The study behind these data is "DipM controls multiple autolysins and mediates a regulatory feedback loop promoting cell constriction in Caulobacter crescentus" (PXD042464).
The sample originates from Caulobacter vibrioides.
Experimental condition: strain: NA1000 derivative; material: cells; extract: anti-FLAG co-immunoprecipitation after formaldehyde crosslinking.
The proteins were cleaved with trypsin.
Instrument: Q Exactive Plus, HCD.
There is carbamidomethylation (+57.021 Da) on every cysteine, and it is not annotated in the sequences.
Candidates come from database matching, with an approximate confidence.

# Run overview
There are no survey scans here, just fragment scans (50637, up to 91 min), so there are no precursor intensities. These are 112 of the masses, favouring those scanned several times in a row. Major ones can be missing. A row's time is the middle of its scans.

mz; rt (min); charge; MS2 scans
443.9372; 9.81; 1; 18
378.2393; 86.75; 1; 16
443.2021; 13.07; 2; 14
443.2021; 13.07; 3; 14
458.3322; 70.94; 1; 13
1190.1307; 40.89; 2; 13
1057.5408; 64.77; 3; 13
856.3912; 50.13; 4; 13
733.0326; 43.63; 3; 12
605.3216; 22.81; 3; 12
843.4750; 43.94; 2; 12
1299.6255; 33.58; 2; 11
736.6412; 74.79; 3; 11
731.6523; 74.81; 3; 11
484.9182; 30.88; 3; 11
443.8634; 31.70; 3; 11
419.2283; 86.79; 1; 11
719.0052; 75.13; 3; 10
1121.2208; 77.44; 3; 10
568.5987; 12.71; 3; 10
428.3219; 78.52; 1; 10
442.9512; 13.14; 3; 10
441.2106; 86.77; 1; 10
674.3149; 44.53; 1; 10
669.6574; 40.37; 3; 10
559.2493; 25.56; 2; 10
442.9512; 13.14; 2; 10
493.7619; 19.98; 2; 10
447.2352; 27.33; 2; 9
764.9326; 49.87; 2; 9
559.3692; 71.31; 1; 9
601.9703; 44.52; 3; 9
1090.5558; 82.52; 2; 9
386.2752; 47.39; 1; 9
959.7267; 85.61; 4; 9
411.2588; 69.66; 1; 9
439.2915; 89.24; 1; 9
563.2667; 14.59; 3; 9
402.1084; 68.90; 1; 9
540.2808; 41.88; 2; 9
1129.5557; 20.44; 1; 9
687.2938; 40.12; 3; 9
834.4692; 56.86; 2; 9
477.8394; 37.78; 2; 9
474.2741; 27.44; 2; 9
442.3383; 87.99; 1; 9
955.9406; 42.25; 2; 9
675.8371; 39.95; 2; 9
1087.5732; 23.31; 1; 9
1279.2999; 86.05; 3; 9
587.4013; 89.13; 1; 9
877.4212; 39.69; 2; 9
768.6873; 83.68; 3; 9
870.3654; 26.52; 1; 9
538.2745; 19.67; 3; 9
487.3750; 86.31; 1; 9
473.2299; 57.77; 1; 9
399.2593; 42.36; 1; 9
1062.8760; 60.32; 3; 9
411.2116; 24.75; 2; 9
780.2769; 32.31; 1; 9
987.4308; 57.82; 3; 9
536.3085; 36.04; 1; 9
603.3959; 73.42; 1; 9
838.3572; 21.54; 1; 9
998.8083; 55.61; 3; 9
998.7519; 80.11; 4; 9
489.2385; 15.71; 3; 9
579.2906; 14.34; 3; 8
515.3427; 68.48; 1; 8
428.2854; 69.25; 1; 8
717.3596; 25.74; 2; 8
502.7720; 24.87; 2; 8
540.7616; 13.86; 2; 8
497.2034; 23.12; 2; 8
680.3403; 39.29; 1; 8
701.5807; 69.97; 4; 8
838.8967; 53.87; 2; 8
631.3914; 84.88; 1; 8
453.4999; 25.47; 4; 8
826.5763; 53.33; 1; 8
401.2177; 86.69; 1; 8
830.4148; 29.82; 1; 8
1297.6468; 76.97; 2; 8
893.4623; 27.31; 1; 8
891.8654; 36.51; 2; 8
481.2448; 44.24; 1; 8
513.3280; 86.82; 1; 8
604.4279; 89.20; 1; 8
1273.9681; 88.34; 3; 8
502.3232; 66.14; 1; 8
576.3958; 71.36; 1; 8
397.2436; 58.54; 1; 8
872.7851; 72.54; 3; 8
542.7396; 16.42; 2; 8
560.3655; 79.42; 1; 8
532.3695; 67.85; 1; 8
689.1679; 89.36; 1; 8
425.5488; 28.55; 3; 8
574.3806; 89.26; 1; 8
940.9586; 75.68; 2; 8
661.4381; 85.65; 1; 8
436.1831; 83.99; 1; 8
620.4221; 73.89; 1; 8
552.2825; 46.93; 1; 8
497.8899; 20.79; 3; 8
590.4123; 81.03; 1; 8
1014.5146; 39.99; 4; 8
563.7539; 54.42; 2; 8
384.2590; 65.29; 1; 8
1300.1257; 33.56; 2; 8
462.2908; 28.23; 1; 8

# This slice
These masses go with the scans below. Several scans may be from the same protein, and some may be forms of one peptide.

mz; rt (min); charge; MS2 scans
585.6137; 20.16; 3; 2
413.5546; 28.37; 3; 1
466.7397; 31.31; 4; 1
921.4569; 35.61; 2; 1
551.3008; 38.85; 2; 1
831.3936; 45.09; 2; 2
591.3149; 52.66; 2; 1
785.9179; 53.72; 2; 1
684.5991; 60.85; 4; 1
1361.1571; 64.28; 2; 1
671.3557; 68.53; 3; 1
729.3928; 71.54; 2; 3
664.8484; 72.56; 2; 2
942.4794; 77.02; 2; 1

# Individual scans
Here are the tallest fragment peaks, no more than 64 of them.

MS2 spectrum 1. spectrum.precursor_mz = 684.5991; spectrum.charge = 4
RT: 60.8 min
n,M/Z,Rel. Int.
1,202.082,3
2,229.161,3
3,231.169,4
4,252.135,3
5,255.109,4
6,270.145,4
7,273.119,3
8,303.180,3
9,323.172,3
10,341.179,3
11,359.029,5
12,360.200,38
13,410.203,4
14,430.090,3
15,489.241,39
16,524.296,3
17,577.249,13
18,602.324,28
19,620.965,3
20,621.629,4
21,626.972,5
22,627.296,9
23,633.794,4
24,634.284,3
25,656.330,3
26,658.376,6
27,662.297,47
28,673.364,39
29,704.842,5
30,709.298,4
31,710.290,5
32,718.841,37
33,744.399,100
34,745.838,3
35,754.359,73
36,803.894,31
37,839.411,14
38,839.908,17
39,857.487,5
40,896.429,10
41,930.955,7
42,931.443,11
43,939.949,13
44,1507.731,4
Candidate: AIFSAHCHNDLGLAVANSIAAIEGGAR, 99%
Ion assignments: y8 at 744.399, b14^2+ at 754.359, b12^2+ at 662.297, y5 at 489.241, y7 at 673.364, y4 at 360.200, b13^2+ at 718.841, b15^2+ at 803.894, y6 at 602.324, b16^2+ M+1 at 839.908, b16^2+ at 839.411, b18^2+ at 939.949, b10^2+ at 577.249, b18-NH3^2+ at 931.443, b17^2+ at 896.429, b18-H2O^2+ at 930.955, b18^3+ at 626.972, y9 at 857.487, b11^2+ at 633.794, internal ANS-H2O at 255.109, b14 at 1507.731, internal ANS at 273.119, y3 at 303.180, b14-NH3^2+ at 745.838, y7-NH3 at 656.330, internal NS at 202.082

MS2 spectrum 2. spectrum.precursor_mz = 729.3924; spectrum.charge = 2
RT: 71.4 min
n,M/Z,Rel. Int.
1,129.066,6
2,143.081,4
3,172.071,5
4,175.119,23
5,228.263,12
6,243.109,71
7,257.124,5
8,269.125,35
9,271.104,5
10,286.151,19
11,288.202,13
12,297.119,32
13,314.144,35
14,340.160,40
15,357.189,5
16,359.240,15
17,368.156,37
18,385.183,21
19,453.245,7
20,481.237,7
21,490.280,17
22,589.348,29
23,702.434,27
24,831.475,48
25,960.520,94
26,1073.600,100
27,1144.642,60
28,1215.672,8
Candidate: AGNAALEEIVMALR, 99%
Ion assignments: y9 at 1073.600, y8 at 960.520, b3 at 243.109, y10 at 1144.642, y7 at 831.475, b5-NH3 at 368.156, b4 at 314.144, b4-NH3 at 297.119, y5 at 589.348, y6 at 702.434, y1 at 175.119, b5 at 385.183, a4 at 286.151, y4 at 490.280, y3 at 359.240, y2 at 288.202, y11 at 1215.672, b6-NH3 at 481.237, b2 at 129.066, a5 at 357.189, internal NAA at 257.124, internal GN at 172.071, internal AA at 143.081

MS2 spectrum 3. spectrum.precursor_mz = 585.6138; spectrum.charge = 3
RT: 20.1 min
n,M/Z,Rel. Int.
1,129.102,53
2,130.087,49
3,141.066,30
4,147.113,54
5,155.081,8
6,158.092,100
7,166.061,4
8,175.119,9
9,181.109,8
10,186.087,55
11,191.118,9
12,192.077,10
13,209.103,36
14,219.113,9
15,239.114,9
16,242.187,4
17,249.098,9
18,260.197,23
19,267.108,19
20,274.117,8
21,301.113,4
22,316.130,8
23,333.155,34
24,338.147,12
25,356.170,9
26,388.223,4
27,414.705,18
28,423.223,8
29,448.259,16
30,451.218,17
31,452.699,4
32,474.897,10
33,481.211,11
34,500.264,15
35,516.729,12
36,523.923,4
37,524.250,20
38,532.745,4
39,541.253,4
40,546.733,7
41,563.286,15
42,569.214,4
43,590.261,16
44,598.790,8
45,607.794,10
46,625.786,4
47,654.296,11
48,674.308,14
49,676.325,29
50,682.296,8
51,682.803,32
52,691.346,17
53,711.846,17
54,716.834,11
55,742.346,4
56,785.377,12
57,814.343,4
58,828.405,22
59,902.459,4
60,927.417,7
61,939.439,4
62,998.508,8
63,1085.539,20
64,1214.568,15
Candidate: NAFAHESGIHQDGMLK, 99%
Ion assignments: a2 at 158.092, b2 at 186.087, y1 at 147.113, y1-H2O at 129.102, y1-NH3 at 130.087, internal AH at 209.103, b3 at 333.155, b13^2+ at 682.803, y12^2+ at 676.325, y2 at 260.197, y7 at 828.405, y10 at 1085.539, internal HE at 267.108, y7^2+ at 414.705, y13^2+ at 711.846, y6 at 691.346, y4 at 448.259, y5 at 563.286, y14^2+ at 785.377, internal AHE at 338.147, b12^2+ at 654.296, y13^3+ at 474.897, y11^2+ at 607.794, internal AF at 219.113, internal AF-CO at 191.118, internal FAH at 356.170, internal HE-CO at 239.114, internal HE-H2O at 249.098, internal AH-CO at 181.109, b3-NH3 at 316.130, y11-H2O^2+ at 598.790, y9 at 998.508, internal QDG at 301.113, b8 at 814.343, b10^2+ at 532.745, y2-H2O at 242.187, b5 at 541.253, y14^3+ at 523.923

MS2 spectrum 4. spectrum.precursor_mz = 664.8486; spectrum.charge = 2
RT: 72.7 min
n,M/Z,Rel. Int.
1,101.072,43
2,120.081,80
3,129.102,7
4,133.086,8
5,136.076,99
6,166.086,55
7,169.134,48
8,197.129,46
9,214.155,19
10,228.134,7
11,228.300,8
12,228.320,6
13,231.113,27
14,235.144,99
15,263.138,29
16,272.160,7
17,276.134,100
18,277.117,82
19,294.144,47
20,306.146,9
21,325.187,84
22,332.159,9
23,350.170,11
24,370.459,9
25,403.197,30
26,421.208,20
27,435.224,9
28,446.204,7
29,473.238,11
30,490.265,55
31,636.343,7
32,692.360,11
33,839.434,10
Candidate: YVSAITGFPVQF, 99%
Ion assignments: y2-H2O at 276.134, a2 at 235.144, imm(Y) at 136.076, internal PVQ at 325.187, y2-NH3 at 277.117, imm(F) at 120.081, y1 at 166.086, y4 at 490.265, internal PV-CO at 169.134, y2 at 294.144, internal PV at 197.129, imm(Q) at 101.072, b4-H2O at 403.197, b2 at 263.138, b4 at 421.208, b7 at 692.360, b3 at 350.170, y4-NH3 at 473.238, b8 at 839.434, b3-H2O at 332.159, internal TGF at 306.146, internal SAI at 272.160, internal VQ at 228.134

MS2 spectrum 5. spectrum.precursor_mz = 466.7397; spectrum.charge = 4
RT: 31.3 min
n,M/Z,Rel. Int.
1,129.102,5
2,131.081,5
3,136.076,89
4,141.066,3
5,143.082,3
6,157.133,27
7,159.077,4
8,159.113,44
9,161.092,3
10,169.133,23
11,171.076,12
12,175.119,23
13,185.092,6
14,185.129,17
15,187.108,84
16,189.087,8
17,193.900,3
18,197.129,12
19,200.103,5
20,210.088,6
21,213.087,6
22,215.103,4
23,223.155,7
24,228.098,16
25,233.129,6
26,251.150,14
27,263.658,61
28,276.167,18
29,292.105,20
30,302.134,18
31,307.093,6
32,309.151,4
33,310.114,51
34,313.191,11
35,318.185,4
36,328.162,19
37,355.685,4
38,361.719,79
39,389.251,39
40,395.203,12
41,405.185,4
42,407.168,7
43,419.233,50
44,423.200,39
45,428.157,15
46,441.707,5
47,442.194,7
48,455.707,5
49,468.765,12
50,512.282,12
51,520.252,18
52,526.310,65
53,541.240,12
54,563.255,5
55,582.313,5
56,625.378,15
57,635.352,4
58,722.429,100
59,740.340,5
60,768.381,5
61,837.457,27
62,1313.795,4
Candidate: GDHLPYGTSVDPVHITR, 99%
Ion assignments: y6 at 722.429, imm(Y) at 136.076, internal SV at 187.108, y6^2+ at 361.719, y4 at 526.310, y4^2+ at 263.658, b3 at 310.114, y7^2+ at 419.233, internal SV-CO at 159.113, y3 at 389.251, b4 at 423.200, y7 at 837.457, internal PV-CO at 169.133, y1 at 175.119, b3-H2O at 292.105, internal SVD at 302.134, y2 at 276.167, b5 at 520.252, y5 at 625.378, internal HL at 251.150, internal TS-H2O at 171.076, a4 at 395.203, y8^2+ at 468.765, y9^2+ at 512.282, internal PV at 197.129, y5^2+ at 313.191, internal TS at 189.087, internal HL-CO at 223.155, internal DP-CO at 185.092, internal DP at 213.087, y11-H2O^2+ at 582.313, b7 at 740.340, internal GT-CO at 131.081, b9-H2O^2+ at 455.707, internal GT at 159.077, b4-H2O at 405.185, internal VD at 215.103, internal TS-CO at 161.092, internal GT-H2O at 141.066

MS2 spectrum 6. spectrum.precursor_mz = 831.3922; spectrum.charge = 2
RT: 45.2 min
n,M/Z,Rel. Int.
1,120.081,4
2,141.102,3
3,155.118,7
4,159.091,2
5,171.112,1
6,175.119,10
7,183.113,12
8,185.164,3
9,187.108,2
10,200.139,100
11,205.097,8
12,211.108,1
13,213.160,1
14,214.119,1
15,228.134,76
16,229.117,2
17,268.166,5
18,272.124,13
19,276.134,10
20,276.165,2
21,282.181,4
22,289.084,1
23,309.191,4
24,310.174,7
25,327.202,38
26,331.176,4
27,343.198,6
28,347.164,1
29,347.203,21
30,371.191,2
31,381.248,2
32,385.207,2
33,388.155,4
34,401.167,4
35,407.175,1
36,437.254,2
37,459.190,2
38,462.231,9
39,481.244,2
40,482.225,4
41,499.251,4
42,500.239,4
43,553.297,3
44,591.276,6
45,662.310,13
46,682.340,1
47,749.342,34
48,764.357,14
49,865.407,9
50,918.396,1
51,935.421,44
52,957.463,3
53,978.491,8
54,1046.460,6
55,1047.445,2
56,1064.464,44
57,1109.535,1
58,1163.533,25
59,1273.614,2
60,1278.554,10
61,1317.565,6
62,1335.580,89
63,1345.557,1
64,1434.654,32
Candidate: NLVGDVEWSAEDATR, 99%
Ion assignments: a2 at 200.139, y12 at 1335.580, b2 at 228.134, y8 at 935.421, y9 at 1064.464, b3 at 327.202, y7 at 749.342, y13 at 1434.654, y10 at 1163.533, y3 at 347.203, internal VGD at 272.124, y6 at 662.310, y11 at 1278.554, y1 at 175.119, y4 at 462.231, b3-NH3 at 310.174, y9-H2O at 1046.460, y5 at 591.276, y12-H2O at 1317.565, b5 at 499.251, b3-H2O at 309.191, internal GDVE at 401.167, b5-NH3 at 482.225, internal LV-CO at 185.164, y2 at 276.165, internal VGDV at 371.191, imm(W) at 159.091, internal VE at 229.117, internal LVGD at 385.207, y9-NH3 at 1047.445, b5-H2O at 481.244, y8-NH3 at 918.396, b2-NH3 at 211.108, internal LV at 213.160

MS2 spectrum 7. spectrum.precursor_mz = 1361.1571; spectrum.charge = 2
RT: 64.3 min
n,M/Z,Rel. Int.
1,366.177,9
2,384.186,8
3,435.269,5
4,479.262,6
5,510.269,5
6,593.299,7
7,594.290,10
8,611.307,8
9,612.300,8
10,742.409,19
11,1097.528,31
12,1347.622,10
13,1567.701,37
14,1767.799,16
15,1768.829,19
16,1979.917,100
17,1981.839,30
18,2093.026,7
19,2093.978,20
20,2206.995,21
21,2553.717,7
Candidate: AGATTINLPDTVGYSYPSEYGELFR, 90%
Ion assignments: y17 at 1979.917, y13 at 1567.701, y9 at 1097.528, y19 at 2206.995, b8 at 742.409, y15 at 1767.799, y11 at 1347.622, b5-H2O at 384.186, b7-H2O at 611.307, b7-NH3 at 612.300, y18 at 2093.026, y3 at 435.269

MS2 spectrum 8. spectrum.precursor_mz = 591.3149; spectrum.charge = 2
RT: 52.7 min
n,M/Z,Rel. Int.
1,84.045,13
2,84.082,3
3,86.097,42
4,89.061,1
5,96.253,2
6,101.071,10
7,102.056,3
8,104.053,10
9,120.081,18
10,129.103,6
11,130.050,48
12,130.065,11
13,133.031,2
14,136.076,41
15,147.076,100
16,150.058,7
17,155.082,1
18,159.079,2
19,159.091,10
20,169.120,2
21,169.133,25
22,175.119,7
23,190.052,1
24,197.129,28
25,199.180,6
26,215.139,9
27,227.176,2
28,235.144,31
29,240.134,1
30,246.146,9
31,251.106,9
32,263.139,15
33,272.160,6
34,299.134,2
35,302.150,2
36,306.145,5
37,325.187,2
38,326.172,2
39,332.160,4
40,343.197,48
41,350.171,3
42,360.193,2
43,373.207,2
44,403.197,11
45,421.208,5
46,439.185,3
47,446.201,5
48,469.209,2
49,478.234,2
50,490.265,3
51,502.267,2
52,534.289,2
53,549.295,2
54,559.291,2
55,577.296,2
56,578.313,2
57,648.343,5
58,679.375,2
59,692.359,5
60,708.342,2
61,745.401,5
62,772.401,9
Compared with scan 4, this peptide measures about 147.07 Da lighter. Shared peaks include scan 4's b2, b3, b4 and b7. Moved by the same mass: that scan's y2 to 147.076 (y1 here), y4 to 343.197 (y3 here).
Candidate: YVSAITGFPVQ, 99%
Ion assignments: y1 at 147.076, y1-NH3 at 130.050, y3 at 343.197, imm(L/I) at 86.097, imm(Y) at 136.076, a2 at 235.144, internal PV at 197.129, internal PV-CO at 169.133, imm(F) at 120.081, b2 at 263.139, imm(Q-NH3) at 84.045, b4-H2O at 403.197, imm(Q) at 101.071, y2 at 246.146, internal IT at 215.139, internal SAI at 272.160, b7 at 692.359, internal TGF at 306.145, b4 at 421.208, b3-H2O at 332.160, y4 at 490.265, b3 at 350.171, internal GFP at 302.150, y3-H2O at 325.187, internal SAIT at 373.207, b5 at 534.289, y3-NH3 at 326.172

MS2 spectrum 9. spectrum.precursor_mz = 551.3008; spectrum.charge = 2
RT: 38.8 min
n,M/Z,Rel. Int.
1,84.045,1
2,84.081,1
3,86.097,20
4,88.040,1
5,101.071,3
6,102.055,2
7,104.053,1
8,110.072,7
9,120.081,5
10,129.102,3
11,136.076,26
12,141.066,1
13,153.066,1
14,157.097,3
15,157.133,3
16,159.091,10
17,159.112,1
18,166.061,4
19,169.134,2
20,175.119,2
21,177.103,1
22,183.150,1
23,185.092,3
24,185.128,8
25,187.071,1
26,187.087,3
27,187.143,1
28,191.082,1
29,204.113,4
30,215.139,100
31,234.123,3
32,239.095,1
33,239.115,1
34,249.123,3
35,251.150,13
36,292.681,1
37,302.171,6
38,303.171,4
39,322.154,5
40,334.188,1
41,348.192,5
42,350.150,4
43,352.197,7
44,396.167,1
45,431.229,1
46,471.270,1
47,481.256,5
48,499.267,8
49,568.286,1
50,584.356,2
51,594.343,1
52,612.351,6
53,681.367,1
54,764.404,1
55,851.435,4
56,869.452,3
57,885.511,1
Candidate: IHTFISTSPV, 99%
Ion assignments: y2 at 215.139, imm(L/I) at 86.097, b2 at 251.150, b4 at 499.267, b3 at 352.197, imm(H) at 110.072, b5 at 612.351, y3 at 302.171, internal FIS at 348.192, imm(F) at 120.081, b4-H2O at 481.256, internal SP at 185.092, internal TF at 249.123, internal SP-CO at 157.097, b8-H2O at 869.452, a5 at 584.356, b5-H2O at 594.343, internal HT at 239.115, b3-H2O at 334.188, a4 at 471.270, b6-H2O at 681.367

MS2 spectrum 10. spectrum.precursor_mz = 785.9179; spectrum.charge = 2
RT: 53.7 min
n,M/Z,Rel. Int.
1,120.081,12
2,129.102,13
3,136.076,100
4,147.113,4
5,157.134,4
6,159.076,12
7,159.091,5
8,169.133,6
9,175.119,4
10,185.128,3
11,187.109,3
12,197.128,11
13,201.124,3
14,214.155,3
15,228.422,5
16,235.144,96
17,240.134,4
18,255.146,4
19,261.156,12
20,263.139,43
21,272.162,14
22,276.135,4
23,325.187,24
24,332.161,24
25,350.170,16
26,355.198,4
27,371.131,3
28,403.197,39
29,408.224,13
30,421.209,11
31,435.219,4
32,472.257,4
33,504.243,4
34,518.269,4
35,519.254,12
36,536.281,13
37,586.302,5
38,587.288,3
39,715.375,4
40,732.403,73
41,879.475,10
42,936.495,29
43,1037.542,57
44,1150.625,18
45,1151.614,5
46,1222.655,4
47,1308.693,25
Against scan 4, the neutral mass is about 242.14 Da heavier. The peaks in common include that scan's b2, b3 and b4. Shifted by that mass: scan 4's y1 to 408.224 (y3 here), y2 to 536.281 (y4 here), y4 to 732.403 (y6 here).
Candidate: YVSAITGFPVQFNK, 99%
Ion assignments: imm(Y) at 136.076, a2 at 235.144, y6 at 732.403, y9 at 1037.542, b2 at 263.139, b4-H2O at 403.197, y12 at 1308.693, internal PVQ at 325.187, b3-H2O at 332.161, y10 at 1150.625, b3 at 350.170, internal SAI at 272.162, y4 at 536.281, y1-H2O at 129.102, y3 at 408.224, internal SA at 159.076, imm(F) at 120.081, y2 at 261.156, y4-NH3 at 519.254, b4 at 421.209, internal PV at 197.128, y7 at 879.475, internal PV-CO at 169.133, internal PVQFN at 586.302, y4-H2O at 518.269, internal AI-CO at 157.134, y6-NH3 at 715.375, internal FPVQ at 472.257, y1 at 147.113, internal QF at 276.135, internal AI at 185.128, internal VS at 187.109

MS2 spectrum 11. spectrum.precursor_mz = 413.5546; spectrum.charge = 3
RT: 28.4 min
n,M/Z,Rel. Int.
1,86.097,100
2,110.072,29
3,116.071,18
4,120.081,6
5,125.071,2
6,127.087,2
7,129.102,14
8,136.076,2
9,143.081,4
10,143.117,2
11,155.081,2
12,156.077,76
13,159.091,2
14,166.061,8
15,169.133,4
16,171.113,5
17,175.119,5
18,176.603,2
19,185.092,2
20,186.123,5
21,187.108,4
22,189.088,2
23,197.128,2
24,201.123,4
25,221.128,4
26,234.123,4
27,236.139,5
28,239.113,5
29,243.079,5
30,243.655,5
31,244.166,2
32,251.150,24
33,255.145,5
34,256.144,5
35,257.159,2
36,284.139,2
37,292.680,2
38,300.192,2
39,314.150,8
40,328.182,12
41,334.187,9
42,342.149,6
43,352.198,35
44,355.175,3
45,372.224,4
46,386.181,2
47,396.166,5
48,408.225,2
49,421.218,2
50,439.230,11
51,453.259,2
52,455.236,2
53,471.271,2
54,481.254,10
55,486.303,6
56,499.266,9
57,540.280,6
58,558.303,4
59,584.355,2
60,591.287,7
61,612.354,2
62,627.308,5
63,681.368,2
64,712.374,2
Against scan 9, this peptide measures about 137.05 Da heavier. Shared peaks include that scan's b2, b3, b4 and b5. Moved by the same mass: that scan's y3 to 439.230 (y4 here).
Candidate: IHTFISTSPVH, 99%
Ion assignments: imm(L/I) at 86.097, y1 at 156.077, b3 at 352.198, imm(H) at 110.072, b2 at 251.150, y4 at 439.230, b4-H2O at 481.254, b4 at 499.266, b3-H2O at 334.187, imm(F) at 120.081, y5 at 540.280, y6 at 627.308, y2 at 255.145, internal HT at 239.113, internal IS at 201.123, internal PV-CO at 169.133, a4 at 471.271, y4-H2O at 421.218, b5 at 612.354, internal ST at 189.088, internal SP at 185.092, internal HTF at 386.181, internal PV at 197.128, b3^2+ at 176.603, a5 at 584.355, b6-H2O at 681.368

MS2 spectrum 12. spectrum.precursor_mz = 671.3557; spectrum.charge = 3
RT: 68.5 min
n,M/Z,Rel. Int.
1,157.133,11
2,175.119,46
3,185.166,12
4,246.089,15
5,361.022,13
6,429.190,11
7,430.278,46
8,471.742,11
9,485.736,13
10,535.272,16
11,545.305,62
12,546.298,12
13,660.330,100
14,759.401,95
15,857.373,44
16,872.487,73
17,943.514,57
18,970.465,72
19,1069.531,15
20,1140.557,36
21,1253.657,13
Candidate: KHVFDDDIVALVDDALAR, 99%
Ion assignments: y6 at 660.330, y7 at 759.401, y8 at 872.487, b8 at 970.465, y5 at 545.305, y9 at 943.514, y1 at 175.119, y4 at 430.278, b7 at 857.373, b10 at 1140.557, b9^2+ at 535.272, b9 at 1069.531, b8^2+ at 485.736, b11 at 1253.657, b7^2+ at 429.190

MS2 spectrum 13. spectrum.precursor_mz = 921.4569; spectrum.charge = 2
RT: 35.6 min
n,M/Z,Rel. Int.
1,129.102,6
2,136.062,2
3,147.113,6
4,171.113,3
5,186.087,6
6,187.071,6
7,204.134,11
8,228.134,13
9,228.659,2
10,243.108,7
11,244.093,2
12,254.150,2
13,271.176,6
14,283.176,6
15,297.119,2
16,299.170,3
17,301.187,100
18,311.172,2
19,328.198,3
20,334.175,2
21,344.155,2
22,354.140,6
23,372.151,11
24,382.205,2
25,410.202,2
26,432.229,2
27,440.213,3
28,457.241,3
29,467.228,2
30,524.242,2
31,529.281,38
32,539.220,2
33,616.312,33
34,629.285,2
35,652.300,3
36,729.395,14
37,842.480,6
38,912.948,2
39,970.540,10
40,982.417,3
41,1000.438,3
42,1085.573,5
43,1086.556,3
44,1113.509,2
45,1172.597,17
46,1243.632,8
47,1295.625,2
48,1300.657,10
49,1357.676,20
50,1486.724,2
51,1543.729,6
Candidate: IGGAGEGGASDGAILSPMPGK, 99%
Ion assignments: y3 at 301.187, y5 at 529.281, y6 at 616.312, y15 at 1357.676, y12 at 1172.597, y7 at 729.395, b3 at 228.134, y2 at 204.134, y10 at 970.540, y14 at 1300.657, y13 at 1243.632, internal GGAG at 243.108, y17 at 1543.729, y3-H2O at 283.176, a4 at 271.176, internal GGA at 186.087, internal GE at 187.071, y8 at 842.480, y1 at 147.113, y1-H2O at 129.102, y11 at 1085.573, b4 at 299.170, b13 at 1000.438, b9-H2O at 652.300, b13-H2O at 982.417, b2 at 171.113, y16 at 1486.724, internal GEG at 244.093, b7-H2O at 524.242, b6-H2O at 467.228, b16-H2O at 1295.625, b14 at 1113.509, y4 at 432.229, precursor-NH3^2+ at 912.948

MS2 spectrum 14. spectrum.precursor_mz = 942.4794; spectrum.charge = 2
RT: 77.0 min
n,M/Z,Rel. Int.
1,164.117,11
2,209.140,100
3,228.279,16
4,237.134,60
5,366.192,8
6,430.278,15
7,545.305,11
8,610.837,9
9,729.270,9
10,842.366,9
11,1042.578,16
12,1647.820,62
Compared with scan 12, this peptide measures about 128.10 Da lighter. The peaks in common include that scan's y4 and y5. Shifted by that mass: scan 12's b8 to 842.366 (b7 here).
Candidate: HVFDDDIVALVDDALAR, 90%
Ion assignments: a2 at 209.140, y15 at 1647.820, b2 at 237.134, y10 at 1042.578, y4 at 430.278, y5 at 545.305, b7 at 842.366, b3-H2O at 366.192

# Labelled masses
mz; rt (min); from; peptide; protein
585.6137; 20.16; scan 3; NAFAHESGIHQDGMLK; leuA
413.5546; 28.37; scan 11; IHTFISTSPVH; leuA
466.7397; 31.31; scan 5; GDHLPYGTSVDPVHITR; leuA
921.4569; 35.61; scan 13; IGGAGEGGASDGAILSPMPGK; Methylcrotonyl-CoA carboxylase biotin-containing subunit (A0A0H3C9X8)
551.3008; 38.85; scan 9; IHTFISTSPV; leuA
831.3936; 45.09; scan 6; NLVGDVEWSAEDATR; leuA
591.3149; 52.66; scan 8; YVSAITGFPVQ; leuA
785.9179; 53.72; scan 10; YVSAITGFPVQFNK; leuA
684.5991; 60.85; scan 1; AIFSAHCHNDLGLAVANSIAAIEGGAR; leuA
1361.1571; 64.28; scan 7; AGATTINLPDTVGYSYPSEYGELFR; leuA
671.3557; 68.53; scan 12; KHVFDDDIVALVDDALAR; leuA
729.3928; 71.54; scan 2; AGNAALEEIVMALR; leuA
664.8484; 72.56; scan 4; YVSAITGFPVQF; leuA
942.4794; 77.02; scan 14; HVFDDDIVALVDDALAR; leuA

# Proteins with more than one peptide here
- Scans 1, 2, 3, 4, 5, 6, 7, 8, 9, 10, 11, 12 and 14: 13 peptides of 2-isopropylmalate synthase (leuA, B8H607). These scans cover residues 106-116, 141-155, 171-195, 207-233, 246-259, 262-278, 282-295, 301-316 and 378-395 of its 524 residues.